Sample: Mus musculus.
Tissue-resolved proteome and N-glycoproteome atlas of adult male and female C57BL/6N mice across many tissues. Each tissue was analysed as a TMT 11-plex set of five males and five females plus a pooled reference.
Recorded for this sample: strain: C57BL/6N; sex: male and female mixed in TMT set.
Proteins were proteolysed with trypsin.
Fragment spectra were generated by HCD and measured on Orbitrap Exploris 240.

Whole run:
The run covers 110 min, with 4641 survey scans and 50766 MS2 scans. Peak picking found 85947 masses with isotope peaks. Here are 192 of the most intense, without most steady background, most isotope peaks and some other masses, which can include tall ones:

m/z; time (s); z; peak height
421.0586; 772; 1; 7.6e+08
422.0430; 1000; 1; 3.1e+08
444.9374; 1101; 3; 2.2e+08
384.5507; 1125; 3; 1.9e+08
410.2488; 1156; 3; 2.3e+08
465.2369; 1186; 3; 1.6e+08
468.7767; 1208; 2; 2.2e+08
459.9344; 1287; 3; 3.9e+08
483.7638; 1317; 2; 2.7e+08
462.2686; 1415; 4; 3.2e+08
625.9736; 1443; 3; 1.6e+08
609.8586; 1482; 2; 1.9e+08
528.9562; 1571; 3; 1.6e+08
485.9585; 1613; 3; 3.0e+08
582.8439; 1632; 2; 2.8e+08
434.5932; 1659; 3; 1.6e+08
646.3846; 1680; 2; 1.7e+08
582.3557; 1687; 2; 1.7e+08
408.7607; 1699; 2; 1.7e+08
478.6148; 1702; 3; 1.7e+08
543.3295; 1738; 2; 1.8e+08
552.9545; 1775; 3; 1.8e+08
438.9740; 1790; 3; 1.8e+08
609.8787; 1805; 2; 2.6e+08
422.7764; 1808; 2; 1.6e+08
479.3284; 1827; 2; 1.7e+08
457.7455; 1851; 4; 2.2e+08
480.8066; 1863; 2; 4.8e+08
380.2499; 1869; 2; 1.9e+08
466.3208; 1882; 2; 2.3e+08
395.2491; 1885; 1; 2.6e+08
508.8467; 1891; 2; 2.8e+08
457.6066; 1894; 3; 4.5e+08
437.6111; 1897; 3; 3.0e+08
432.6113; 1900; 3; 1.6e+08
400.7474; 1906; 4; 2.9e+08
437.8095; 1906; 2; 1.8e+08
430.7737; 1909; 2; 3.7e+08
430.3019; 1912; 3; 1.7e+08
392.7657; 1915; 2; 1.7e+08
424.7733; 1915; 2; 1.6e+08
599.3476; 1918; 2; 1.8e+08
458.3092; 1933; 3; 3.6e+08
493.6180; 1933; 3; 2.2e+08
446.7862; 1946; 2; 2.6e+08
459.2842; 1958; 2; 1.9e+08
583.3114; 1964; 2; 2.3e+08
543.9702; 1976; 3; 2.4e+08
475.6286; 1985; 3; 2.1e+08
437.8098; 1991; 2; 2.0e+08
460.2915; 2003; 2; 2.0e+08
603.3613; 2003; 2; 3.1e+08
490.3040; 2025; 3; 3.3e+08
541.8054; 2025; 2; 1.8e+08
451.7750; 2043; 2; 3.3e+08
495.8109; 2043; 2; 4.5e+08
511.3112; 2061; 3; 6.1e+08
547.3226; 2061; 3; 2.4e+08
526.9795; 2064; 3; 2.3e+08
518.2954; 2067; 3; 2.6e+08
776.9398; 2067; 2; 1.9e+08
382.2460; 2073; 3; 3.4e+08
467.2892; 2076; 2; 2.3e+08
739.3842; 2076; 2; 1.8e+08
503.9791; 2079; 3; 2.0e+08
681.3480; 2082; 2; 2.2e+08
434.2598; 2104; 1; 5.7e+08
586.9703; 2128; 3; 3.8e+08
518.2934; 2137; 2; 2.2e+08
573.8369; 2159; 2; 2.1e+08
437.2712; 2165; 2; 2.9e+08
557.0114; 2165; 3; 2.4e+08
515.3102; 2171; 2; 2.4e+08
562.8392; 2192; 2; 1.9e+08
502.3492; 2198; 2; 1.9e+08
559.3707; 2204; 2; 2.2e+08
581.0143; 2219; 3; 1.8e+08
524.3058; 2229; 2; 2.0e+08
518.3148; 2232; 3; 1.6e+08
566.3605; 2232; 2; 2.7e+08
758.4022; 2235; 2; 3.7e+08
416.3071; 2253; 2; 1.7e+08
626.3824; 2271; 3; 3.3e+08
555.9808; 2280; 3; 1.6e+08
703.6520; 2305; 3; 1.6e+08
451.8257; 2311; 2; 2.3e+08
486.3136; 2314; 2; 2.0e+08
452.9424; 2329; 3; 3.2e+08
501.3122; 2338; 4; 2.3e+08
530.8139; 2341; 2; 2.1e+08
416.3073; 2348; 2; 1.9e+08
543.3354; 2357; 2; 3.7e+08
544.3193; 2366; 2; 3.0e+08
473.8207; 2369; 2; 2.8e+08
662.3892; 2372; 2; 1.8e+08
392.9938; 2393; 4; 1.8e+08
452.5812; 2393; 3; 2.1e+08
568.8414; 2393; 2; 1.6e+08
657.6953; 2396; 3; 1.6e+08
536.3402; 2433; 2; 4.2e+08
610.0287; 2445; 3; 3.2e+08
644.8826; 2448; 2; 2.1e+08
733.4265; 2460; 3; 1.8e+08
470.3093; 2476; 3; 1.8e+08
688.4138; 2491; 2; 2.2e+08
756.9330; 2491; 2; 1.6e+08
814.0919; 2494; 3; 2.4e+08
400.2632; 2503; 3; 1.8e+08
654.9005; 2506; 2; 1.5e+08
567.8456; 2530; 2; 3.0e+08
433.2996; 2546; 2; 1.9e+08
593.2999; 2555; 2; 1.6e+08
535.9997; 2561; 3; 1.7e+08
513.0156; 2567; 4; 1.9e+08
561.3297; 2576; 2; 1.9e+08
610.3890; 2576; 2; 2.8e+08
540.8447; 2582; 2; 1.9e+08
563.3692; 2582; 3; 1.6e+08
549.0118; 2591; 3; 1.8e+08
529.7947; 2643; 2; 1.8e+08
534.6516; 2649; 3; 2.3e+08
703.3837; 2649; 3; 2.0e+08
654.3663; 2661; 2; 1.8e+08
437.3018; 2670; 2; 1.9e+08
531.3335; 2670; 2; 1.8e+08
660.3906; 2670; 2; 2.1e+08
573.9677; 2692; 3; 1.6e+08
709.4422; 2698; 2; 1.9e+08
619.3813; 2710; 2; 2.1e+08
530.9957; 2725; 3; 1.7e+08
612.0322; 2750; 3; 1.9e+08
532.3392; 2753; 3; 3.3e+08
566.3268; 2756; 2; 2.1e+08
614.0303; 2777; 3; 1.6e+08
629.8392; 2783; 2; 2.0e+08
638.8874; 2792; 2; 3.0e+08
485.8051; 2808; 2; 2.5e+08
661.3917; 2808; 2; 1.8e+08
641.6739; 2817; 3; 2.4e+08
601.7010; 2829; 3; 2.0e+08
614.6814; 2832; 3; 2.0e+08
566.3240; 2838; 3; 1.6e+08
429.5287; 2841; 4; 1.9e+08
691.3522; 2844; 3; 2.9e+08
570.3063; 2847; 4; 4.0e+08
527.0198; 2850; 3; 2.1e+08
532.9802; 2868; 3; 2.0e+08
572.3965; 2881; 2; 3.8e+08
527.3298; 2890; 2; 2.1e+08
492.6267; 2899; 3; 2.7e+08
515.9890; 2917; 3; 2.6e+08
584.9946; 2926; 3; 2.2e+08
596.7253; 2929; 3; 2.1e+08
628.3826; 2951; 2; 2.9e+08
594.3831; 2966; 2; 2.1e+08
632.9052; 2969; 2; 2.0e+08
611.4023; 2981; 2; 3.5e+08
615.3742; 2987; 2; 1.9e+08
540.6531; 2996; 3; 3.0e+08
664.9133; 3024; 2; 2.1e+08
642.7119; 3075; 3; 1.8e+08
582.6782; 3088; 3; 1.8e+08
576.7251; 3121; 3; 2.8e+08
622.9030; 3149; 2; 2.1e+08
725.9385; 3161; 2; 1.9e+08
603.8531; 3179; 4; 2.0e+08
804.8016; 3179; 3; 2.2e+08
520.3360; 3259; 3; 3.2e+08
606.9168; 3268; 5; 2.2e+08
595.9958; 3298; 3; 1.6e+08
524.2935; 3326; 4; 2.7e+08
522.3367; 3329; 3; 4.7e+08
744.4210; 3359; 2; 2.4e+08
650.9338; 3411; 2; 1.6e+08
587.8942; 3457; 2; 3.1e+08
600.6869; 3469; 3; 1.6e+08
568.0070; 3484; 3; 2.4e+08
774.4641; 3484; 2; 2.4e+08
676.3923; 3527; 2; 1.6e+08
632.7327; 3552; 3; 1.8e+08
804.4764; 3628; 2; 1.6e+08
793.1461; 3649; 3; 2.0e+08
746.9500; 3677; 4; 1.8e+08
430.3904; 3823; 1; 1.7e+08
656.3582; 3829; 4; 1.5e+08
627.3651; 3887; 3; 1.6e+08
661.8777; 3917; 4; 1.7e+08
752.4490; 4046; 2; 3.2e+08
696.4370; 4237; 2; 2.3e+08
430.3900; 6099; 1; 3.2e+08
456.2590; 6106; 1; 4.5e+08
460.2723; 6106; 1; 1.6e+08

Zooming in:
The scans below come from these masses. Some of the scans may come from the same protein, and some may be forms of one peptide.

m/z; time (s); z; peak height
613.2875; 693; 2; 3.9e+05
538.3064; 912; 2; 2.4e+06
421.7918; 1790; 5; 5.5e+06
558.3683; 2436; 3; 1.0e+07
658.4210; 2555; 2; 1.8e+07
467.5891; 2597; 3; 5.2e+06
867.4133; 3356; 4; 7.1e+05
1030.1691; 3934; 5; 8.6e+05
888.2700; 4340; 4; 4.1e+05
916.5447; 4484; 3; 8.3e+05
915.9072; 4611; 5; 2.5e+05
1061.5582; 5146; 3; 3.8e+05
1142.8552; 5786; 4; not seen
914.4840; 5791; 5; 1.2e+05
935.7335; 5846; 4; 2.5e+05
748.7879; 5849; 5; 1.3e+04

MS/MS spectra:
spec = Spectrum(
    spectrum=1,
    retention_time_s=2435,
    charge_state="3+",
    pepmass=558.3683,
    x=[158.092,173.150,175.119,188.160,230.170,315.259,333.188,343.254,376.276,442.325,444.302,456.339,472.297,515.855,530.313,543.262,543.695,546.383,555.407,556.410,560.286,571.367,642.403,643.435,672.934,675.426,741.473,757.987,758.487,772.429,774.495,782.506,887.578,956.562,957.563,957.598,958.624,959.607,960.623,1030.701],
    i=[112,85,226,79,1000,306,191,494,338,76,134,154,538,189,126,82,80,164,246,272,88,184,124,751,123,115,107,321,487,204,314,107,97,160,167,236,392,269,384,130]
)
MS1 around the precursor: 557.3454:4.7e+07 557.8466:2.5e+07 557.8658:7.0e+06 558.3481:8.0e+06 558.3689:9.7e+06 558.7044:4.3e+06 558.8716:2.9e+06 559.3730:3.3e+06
Likeliest peptide: (tmt)-VSNLPTVK(tmt)K(tmt)
Match probability: 90%
Competing matches: none found
From: Glutathione S-transferase A3 (Gsta3, P30115)
Explained peaks: intact tag at 230.170 | y1 at 376.276 | y5++ at 515.855 | y5 at 1030.701 | b3 at 530.313 | y8++ at 672.934

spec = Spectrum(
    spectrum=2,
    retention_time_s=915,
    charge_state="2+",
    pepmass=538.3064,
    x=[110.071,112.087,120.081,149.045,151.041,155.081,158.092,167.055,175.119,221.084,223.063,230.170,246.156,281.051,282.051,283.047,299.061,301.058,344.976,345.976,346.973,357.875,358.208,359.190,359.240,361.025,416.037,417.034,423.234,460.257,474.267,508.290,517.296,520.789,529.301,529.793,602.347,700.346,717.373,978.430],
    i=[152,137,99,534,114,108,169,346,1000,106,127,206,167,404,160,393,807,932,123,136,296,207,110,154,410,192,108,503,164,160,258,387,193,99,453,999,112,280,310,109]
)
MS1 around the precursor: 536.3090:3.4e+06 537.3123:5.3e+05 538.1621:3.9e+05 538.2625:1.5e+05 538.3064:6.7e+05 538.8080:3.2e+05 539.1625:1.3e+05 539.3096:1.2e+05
Likeliest peptide: (tmt)-TRDDLAR
Match probability: 90%
Competing matches: none found
From: Glutathione S-transferase A3 (Gsta3, P30115)
Explained peaks: y1 at 175.119 | precursor-NH3++ at 529.793 | precursor-H2O++ at 529.301 | y3 at 359.240 | b4 at 717.373 | b4-NH3 at 700.346 | y4 at 474.267 | intact tag at 230.170 | y1-NH3 at 158.092 | y2 at 246.156 | b4++ at 359.190 | imm R-NH3 at 112.087 | b3 at 602.347

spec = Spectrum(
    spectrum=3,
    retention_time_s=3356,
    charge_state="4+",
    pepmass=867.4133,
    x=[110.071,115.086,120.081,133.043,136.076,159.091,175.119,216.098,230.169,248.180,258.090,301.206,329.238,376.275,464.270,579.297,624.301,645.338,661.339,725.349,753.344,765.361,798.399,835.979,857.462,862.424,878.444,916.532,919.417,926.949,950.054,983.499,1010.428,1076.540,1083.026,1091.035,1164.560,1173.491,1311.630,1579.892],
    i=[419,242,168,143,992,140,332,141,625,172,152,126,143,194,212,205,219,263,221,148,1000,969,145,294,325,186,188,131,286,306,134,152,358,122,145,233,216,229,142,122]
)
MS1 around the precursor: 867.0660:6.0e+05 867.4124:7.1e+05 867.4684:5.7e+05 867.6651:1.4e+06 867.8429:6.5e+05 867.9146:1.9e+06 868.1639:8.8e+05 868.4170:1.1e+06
Likeliest peptide: (tmt)-AYC(cam)EPC(cam)YINTLEQC(cam)SVC(cam)SK(tmt)PIMER
Match probability: 99%
Competing matches: none found
From: Lipoma-preferred partner homolog (Lpp, Q8BFW7)
Explained peaks: b4 at 753.344 | imm Y at 136.076 | intact tag at 230.169 | b6 at 1010.428 | y1 at 175.119 | y13++ at 926.949 | y5 at 645.338 | y16++ at 1091.035 | b7 at 1173.491 | b3 at 624.301 | b2 at 464.270 | y12++ at 862.424 | y14++ at 983.499 | int. PC(cam) at 258.090 | a4 at 725.349 | y11++ at 798.399 | imm C(cam) at 133.043 | int. NT at 216.098 | b1 at 301.206

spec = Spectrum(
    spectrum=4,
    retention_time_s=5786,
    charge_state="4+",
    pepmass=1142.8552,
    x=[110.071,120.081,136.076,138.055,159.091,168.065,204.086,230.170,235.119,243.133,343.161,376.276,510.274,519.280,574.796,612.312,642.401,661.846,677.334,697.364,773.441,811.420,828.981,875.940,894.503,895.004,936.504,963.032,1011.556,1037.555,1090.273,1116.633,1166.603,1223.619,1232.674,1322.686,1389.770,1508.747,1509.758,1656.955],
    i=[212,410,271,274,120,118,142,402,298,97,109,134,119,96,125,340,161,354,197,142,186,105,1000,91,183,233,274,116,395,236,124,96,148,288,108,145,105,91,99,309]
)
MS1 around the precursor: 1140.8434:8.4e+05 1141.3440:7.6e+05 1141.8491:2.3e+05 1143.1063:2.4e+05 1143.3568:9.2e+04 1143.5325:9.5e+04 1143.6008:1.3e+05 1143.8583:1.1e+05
Likeliest peptide: (tmt)-AIIDMYTEGVADLEIMILYYPHMPPEEK(tmt)EASLAK(tmt)
Match probability: 90%
Competing matches: none found
From: Glutathione S-transferase A3 (Gsta3, P30115)
Explained peaks: y11++ at 828.981 | intact tag at 230.170 | y14++ at 1011.556 | y11 at 1656.955 | int. PH at 235.119 | b9 at 1223.619 | b6 at 936.504 | imm Y at 136.076 | b7 at 1037.555 | y12++ iso1 at 895.004 | imm H at 110.071 | b5 at 773.441 | y12++ at 894.503 | b4 at 642.401 | b8 at 1166.603 | b10 at 1322.686 | y1 at 376.276 | y13++ at 963.032 | int. GVAD at 343.161 | b12 iso1 at 1509.758 | int. LE at 243.133 | b12 at 1508.747

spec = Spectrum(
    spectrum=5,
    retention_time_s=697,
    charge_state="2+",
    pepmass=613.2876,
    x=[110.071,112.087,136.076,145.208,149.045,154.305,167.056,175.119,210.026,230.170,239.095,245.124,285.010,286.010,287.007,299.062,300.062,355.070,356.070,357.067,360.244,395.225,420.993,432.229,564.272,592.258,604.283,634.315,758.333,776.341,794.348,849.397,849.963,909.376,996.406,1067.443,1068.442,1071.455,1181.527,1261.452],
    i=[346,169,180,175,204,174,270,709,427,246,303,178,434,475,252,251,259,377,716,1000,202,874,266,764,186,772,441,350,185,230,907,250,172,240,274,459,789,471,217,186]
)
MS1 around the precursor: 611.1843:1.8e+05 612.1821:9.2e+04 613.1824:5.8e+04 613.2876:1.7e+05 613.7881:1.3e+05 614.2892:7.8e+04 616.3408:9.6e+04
Likeliest peptide: (tmt)-SDC(cam)PSTSSR
Match probability: 99%
Competing matches: none found
From: Pro-epidermal growth factor (Egf, P01132)
Explained peaks: y7 at 794.348 | b3 at 592.258 | b2 at 432.229 | y1 at 175.119 | precursor-H2O++ at 604.283 | y6 at 634.315 | intact tag at 230.170 | y8 at 909.376 | b5 at 776.341 | a3 at 564.272 | b5-H2O at 758.333 | y2-NH3 at 245.124 | imm R-NH3 at 112.087

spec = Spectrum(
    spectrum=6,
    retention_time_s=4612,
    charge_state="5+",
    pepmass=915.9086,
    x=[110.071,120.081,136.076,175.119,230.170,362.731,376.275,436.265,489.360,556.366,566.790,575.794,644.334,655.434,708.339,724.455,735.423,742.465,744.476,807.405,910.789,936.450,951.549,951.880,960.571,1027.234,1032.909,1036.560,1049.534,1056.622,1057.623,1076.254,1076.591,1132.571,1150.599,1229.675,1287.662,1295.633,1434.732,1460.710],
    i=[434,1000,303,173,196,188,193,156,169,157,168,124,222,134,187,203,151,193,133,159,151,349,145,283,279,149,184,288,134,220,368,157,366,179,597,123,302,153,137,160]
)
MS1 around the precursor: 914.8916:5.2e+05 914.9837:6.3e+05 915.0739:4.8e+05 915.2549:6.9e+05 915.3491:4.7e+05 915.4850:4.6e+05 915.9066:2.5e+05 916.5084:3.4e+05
Likeliest peptide: (tmt)-VLNVSFAFELMQDGGLEK(tmt)PK(tmt)PRPEDIVNC(cam)DLK(tmt)
Match probability: 90%
Competing matches: none found
From: Alpha-parvin (Parva, Q9EPC1)
Explained peaks: imm F at 120.081 | y22+++ iso1 at 1076.591 | y19+++ iso1 at 951.880 | b7 at 960.571 | b5-H2O at 724.455 | intact tag at 230.170 | y1 at 376.275 | b5 at 742.465 | y2 at 489.360 | y22+++ at 1076.254 | b3 at 556.366 | y19+++ at 951.549 | b4 at 655.434 | y26+++ at 1229.675

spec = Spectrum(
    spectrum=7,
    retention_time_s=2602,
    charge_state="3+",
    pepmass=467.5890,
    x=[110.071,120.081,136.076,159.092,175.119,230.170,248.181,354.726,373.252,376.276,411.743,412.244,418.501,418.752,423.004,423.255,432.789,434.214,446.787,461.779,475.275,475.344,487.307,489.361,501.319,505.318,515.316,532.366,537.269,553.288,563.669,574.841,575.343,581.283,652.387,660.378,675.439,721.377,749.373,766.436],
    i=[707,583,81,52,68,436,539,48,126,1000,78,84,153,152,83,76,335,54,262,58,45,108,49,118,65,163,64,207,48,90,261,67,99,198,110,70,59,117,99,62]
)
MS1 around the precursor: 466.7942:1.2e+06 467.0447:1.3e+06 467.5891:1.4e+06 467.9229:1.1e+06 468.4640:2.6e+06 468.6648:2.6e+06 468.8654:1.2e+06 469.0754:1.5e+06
Likeliest peptide: NRYFPAFEK(tmt)
Match probability: 99%
Competing matches: none found
From: Glutathione S-transferase A3 (Gsta3, P30115)
Explained peaks: y1 at 376.276 | imm F at 120.081 | intact tag at 230.170 | b4 at 581.283 | y2 at 505.318 | a6 at 721.377 | y3 at 652.387 | b6 at 749.373 | a4 at 553.288 | imm Y at 136.076 | b3 at 434.214 | y2-H2O at 487.307 | y6-H2O++ at 475.275

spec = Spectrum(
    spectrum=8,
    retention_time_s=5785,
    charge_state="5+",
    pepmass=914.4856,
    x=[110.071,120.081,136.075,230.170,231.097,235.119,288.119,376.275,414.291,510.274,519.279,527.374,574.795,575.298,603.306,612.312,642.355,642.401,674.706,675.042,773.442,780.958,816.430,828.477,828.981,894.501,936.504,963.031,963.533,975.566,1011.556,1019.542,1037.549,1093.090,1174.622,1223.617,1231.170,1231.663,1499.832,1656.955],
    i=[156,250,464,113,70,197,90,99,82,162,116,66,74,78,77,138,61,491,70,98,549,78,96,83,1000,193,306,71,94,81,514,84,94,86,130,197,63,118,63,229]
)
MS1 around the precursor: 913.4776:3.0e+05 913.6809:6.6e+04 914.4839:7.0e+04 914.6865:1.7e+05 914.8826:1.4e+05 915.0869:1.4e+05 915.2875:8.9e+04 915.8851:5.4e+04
Same neutral mass as scan 4, in a different charge state and at about the same time. The peaks in common include that scan's b7, b9, y1, y11, y11++, y12++, y13++ and y14++.
Likeliest peptide: (tmt)-AIIDMYTEGVADLEIMILYYPHMPPEEK(tmt)EASLAK(tmt)
Match probability: 90%
Competing matches: none found
From: Glutathione S-transferase A3 (Gsta3, P30115)
Explained peaks: y11++ at 828.981 | b5 at 773.442 | y14++ at 1011.556 | b4 at 642.401 | imm Y at 136.075 | b6 at 936.504 | y11 at 1656.955 | b9 at 1223.617 | int. PH at 235.119 | y12++ at 894.501 | imm H at 110.071 | y16++ at 1174.622 | y17++ iso1 at 1231.663 | intact tag at 230.170 | y1 at 376.275 | y14+++ iso1 at 675.042 | b7 at 1037.549 | y13++ iso1 at 963.533 | int. TEG at 288.119 | y15++ at 1093.090 | b7-H2O at 1019.542 | b2 at 414.291 | y13++ at 963.031 | y14+++ at 674.706 | int. TE at 231.097 | b3 at 527.374 | y17++ at 1231.170 | y13+++ at 642.355

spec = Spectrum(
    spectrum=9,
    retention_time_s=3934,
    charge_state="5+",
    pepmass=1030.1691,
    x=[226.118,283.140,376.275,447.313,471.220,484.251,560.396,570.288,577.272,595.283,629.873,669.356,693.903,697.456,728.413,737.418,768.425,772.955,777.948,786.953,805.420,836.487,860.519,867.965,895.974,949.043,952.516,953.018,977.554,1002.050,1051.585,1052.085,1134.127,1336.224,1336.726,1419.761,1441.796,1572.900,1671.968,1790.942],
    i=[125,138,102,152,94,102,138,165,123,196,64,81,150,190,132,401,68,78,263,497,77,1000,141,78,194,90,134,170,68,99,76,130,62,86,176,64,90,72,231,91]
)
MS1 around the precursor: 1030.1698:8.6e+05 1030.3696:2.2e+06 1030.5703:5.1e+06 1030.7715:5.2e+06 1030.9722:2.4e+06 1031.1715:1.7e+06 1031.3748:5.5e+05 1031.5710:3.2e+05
Likeliest peptide: none found

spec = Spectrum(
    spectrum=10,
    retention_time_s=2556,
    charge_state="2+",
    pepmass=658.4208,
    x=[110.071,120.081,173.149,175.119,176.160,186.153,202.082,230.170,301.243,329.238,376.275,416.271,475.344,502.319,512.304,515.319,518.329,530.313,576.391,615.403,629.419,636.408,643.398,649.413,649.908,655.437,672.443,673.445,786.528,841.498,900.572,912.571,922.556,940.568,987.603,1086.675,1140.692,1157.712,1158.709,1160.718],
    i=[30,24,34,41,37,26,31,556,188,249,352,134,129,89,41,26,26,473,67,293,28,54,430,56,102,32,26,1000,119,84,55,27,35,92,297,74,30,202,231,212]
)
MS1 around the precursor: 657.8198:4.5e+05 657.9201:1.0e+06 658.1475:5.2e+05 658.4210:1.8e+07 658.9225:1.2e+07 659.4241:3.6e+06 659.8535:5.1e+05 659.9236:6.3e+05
Against scan 1, this peptide measures about 357.26 Da lighter. Shared peaks include that scan's b3 and y1. Shifted by that mass: scan 1's y5 to 673.445 (y4 here).
Likeliest peptide: (tmt)-VSNLPTVK(tmt)
Match probability: 99%
Competing matches: none found
From: Glutathione S-transferase A3 (Gsta3, P30115)
Explained peaks: y4 at 673.445 | intact tag at 230.170 | b3 at 530.313 | b4 at 643.398 | y1 at 376.275 | y7 at 987.603 | a4 at 615.403 | b1 at 329.238 | a1 at 301.243 | b2 at 416.271 | y2 at 475.344 | y5 at 786.528 | precursor-NH3++ at 649.908 | b7 at 940.568 | a3 at 502.319 | b6 at 841.498 | y3 at 576.391 | precursor-H2O++ at 649.413 | y6 at 900.572 | b3-H2O at 512.304 | b7-H2O at 922.556 | y4-H2O at 655.437 | int. SN at 202.082 | a7 at 912.571

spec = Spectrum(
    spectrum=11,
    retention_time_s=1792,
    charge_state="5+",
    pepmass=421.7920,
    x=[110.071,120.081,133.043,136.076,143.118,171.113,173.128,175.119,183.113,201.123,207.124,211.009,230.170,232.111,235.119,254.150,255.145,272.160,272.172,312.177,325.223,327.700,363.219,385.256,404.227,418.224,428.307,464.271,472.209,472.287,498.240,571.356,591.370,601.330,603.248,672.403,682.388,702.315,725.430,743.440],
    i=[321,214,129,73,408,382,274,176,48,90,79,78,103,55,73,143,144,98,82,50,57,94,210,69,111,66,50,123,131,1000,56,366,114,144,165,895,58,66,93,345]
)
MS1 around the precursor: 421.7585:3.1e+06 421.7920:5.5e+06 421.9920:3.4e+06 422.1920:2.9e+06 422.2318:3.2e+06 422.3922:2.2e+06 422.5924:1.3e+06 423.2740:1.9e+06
Likeliest peptide: (tmt)-AYHPHC(cam)FTC(cam)VMC(cam)HR
Match probability: 99%
Competing matches: none found
From: Lipoma-preferred partner homolog (Lpp, Q8BFW7)
Explained peaks: imm H at 110.071 | imm F at 120.081 | y1 at 175.119 | y4 at 603.248 | b3 at 601.330 | y3 at 472.209 | imm C(cam) at 133.043 | b2 at 464.271 | intact tag at 230.170 | imm Y at 136.076 | b5++ at 418.224 | y5 at 702.315 | b6++ at 498.240 | y2 at 312.177

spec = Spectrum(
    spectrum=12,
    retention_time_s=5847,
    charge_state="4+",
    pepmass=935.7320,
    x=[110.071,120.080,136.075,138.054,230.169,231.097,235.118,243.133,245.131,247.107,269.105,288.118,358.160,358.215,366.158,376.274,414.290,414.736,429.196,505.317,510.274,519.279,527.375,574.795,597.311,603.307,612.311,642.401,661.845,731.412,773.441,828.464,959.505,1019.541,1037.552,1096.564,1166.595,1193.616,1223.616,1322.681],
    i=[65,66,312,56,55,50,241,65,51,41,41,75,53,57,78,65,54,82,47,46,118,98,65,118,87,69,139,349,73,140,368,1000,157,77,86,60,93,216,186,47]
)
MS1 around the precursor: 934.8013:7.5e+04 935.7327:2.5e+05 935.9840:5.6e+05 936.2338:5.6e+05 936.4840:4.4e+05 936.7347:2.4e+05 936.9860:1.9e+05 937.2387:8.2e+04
Against scan 8, this peptide measures about 828.49 Da lighter. Recurring here: that scan's b2, b3, b4, b5, b7, b9 and y1. Moved by the same mass, divided by the ion's charge: that scan's y11 to 828.464 (y5 here), y11++ to 414.736 (y5++ here), y14++ to 597.311 (y8++ here).
Likeliest peptide: (tmt)-AIIDMYTEGVADLEIMILYYPHMPPEEK(tmt)
Match probability: 99%
Competing matches: none found
From: Glutathione S-transferase A3 (Gsta3, P30115)
Explained peaks: y5 at 828.464 | b5 at 773.441 | b4 at 642.401 | imm Y at 136.075 | int. PH at 235.118 | y8 at 1193.616 | b9 at 1223.616 | y6 at 959.505 | y4 at 731.412 | b8 at 1166.595 | y8++ at 597.311 | b7 at 1037.552 | y5++ at 414.736 | int. PHM at 366.158 | b7-H2O at 1019.541 | int. TEG at 288.118 | int. LE at 243.133 | b3 at 527.375 | imm H at 110.071 | y1 at 376.274 | y7 at 1096.564 | int. IMI at 358.215 | intact tag at 230.169 | b2 at 414.290 | int. DLE at 358.160 | int. IM at 245.131 | int. TE at 231.097 | b10 at 1322.681 | int. ADLE at 429.196 | y2 at 505.317 | int. HM at 269.105

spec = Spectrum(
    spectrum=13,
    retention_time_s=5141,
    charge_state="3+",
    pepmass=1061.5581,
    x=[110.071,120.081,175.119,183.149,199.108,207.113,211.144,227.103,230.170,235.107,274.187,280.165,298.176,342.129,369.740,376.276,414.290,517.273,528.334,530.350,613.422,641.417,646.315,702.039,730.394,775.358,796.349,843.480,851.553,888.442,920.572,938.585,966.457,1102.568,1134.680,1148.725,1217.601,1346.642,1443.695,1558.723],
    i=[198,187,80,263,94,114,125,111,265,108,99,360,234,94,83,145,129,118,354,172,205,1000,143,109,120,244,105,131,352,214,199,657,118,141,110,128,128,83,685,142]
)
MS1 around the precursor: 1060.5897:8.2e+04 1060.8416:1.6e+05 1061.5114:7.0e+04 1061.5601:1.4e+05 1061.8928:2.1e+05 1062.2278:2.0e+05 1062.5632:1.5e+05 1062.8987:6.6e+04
Likeliest peptide: (tmt)-AINLPLSPISFELDPEDTLLEENEVR
Match probability: 99%
Competing matches: none found
From: Alpha-parvin (Parva, Q9EPC1)
Explained peaks: b4 at 641.417 | y12 at 1443.695 | b7 at 938.585 | int. PLS-H2O at 280.165 | b3 at 528.334 | b6 at 851.553 | intact tag at 230.170 | int. LP-CO at 183.149 | y6 at 775.358 | int. PLS at 298.176 | y7 at 888.442 | a4 at 613.422 | b7-H2O at 920.572 | imm F at 120.081 | y5 at 646.315 | y13 at 1558.723 | y9 at 1102.568 | b2 at 414.290 | y10 at 1217.601 | b9 at 1148.725 | int. LP at 211.144 | y4 at 517.273 | int. SF-CO at 207.113 | int. PE at 227.103 | int. SF at 235.107 | y2 at 274.187 | int. PE-CO at 199.108 | int. DPE at 342.129 | y11 at 1346.642 | y1 at 175.119

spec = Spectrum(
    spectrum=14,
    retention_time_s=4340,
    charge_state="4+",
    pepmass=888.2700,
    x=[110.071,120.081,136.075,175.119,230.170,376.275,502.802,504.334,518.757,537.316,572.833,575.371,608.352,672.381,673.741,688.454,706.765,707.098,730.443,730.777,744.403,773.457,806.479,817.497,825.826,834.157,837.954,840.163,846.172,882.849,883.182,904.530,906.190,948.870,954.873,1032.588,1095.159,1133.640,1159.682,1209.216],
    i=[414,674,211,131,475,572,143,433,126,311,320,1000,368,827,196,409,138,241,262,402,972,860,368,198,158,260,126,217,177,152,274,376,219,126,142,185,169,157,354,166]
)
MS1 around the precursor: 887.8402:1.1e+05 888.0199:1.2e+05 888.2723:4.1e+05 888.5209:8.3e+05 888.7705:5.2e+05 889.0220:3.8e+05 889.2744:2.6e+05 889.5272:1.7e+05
Likeliest peptide: (tmt)-LFEK(tmt)LESEK(tmt)LNVAEVTQSEIAQK(tmt)
Match probability: 99%
Competing matches: none found
From: Alpha-parvin (Parva, Q9EPC1)
Explained peaks: y3 at 575.371 | b14+++ at 773.457 | imm F at 120.081 | y1 at 376.275 | intact tag at 230.170 | y2 at 504.334 | y4 at 688.454 | b13+++ iso1 at 730.777 | y6 at 904.530 | b15+++ at 806.479 | b14++ at 1159.682 | b17+++ iso1 at 883.182 | b13+++ at 730.443 | b12+++ iso1 at 707.098 | b16+++ at 840.163 | y5 at 817.497 | b11+++ at 673.741 | y7 at 1032.588 | b13++ at 1095.159 | b15++ at 1209.216 | y8 at 1133.640 | b17+++ at 882.849 | b19+++ at 954.873 | b12+++ at 706.765

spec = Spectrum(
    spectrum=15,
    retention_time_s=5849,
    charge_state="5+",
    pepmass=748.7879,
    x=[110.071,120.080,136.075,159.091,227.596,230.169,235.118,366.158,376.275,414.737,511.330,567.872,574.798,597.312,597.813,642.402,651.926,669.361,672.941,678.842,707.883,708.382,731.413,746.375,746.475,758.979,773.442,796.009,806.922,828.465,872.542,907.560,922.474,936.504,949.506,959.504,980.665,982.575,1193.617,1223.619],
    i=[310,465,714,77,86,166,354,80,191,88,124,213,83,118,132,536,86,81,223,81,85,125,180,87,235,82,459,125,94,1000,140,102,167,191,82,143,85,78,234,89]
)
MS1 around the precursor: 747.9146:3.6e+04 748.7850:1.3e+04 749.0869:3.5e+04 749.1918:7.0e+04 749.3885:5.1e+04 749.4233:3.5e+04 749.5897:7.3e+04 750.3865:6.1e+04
The same neutral mass as scan 12, at another charge and at about the same time. Shared peaks include that scan's b9, y1, y4, y5, y5++, y6, y8 and y8++.
Likeliest peptide: (tmt)-AIIDMYTEGVADLEIMILYYPHMPPEEK(tmt)
Match probability: 90%
Competing matches: none found
From: Glutathione S-transferase A3 (Gsta3, P30115)
Explained peaks: y5 at 828.465 | imm Y at 136.075 | b4 at 642.402 | b5 at 773.442 | int. PH at 235.118 | imm H at 110.071 | y8 at 1193.617 | b6 at 936.504 | y1 at 376.275 | y4 at 731.413 | intact tag at 230.169 | y6 at 959.504 | y8++ iso1 at 597.813 | y8++ at 597.312 | b9 at 1223.619 | y5++ at 414.737 | y9++ at 678.842 | int. PHM at 366.158

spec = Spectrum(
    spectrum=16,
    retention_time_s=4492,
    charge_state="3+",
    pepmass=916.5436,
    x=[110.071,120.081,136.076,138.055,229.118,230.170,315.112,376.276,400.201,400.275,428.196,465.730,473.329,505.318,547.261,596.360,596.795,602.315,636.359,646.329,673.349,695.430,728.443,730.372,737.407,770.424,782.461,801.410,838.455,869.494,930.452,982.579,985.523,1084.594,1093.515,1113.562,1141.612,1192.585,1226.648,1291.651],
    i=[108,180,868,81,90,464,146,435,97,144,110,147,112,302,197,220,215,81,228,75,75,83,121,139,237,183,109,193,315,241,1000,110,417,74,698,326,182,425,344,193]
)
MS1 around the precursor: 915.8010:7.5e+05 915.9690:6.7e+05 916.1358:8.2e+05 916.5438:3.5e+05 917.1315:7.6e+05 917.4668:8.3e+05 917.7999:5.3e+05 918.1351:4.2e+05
Likeliest peptide: (tmt)-IIVK(tmt)DLAEDLYDGQVLQK(tmt)
Match probability: 60%
Competing matches: anything else (confidence 40%)
From: Alpha-parvin (Parva, Q9EPC1), if the peptide is right
Explained peaks: imm Y at 136.076 | intact tag at 230.170 | y1 at 376.276 | b9++ at 728.443
Probable co-eluting peptide: (tmt)-WGEAGAEYVVESTGVFTTMEK(tmt), charge 3, m/z 917.13; its peaks: y2 at 505.318 | b3 at 602.315 | y3 at 636.359 | b4 at 673.349 | b5 at 730.372 | y4 at 737.407 | b6 at 801.410 | y5 at 838.455 | b7 at 930.452 | y6 at 985.523 | y7 at 1084.594 | b8 at 1093.515 | y8 at 1141.612 | b9 at 1192.585 | b10 at 1291.651

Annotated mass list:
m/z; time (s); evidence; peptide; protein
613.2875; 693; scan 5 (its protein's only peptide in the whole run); (tmt)-SDC(cam)PSTSSR; Egf (rests on one peptide)
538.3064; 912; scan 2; (tmt)-TRDDLAR; Gsta3
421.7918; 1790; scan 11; (tmt)-AYHPHC(cam)FTC(cam)VMC(cam)HR; Lpp
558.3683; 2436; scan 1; (tmt)-VSNLPTVK(tmt)K(tmt); Gsta3
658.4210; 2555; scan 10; (tmt)-VSNLPTVK(tmt); Gsta3
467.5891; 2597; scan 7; NRYFPAFEK(tmt); Gsta3
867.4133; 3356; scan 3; (tmt)-AYC(cam)EPC(cam)YINTLEQC(cam)SVC(cam)SK(tmt)PIMER; Lpp
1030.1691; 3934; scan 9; unlabelled; -
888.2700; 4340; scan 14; (tmt)-LFEK(tmt)LESEK(tmt)LNVAEVTQSEIAQK(tmt); Parva
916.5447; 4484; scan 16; (tmt)-IIVK(tmt)DLAEDLYDGQVLQK(tmt) (uncertain); Parva, if the peptide is right
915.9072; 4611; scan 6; (tmt)-VLNVSFAFELMQDGGLEK(tmt)PK(tmt)PRPEDIVNC(cam)DLK(tmt); Parva
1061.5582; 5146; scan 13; (tmt)-AINLPLSPISFELDPEDTLLEENEVR; Parva
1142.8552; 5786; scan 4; (tmt)-AIIDMYTEGVADLEIMILYYPHMPPEEK(tmt)EASLAK(tmt); Gsta3
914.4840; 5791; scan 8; (tmt)-AIIDMYTEGVADLEIMILYYPHMPPEEK(tmt)EASLAK(tmt); Gsta3
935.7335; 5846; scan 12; (tmt)-AIIDMYTEGVADLEIMILYYPHMPPEEK(tmt); Gsta3
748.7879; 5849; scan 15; (tmt)-AIIDMYTEGVADLEIMILYYPHMPPEEK(tmt); Gsta3

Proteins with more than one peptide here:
- Scans 1, 2, 4, 7, 8, 10, 12 and 15: 6 peptides of Glutathione S-transferase A3 (Gsta3, P30115). These scans cover residues 37-43, 90-123, 130-138 and 188-196 of its 221 residues.
- Scans 3 and 11: 2 peptides of Lipoma-preferred partner homolog (Lpp, Q8BFW7). These scans cover residues 464-487 and 495-508 of its 613 residues.
- Scans 6, 13 and 14: 3 peptides of Alpha-parvin (Parva, Q9EPC1). These scans cover residues 56-81, 132-154 and 324-355 of its 372 residues. Scan 16 may belong here too.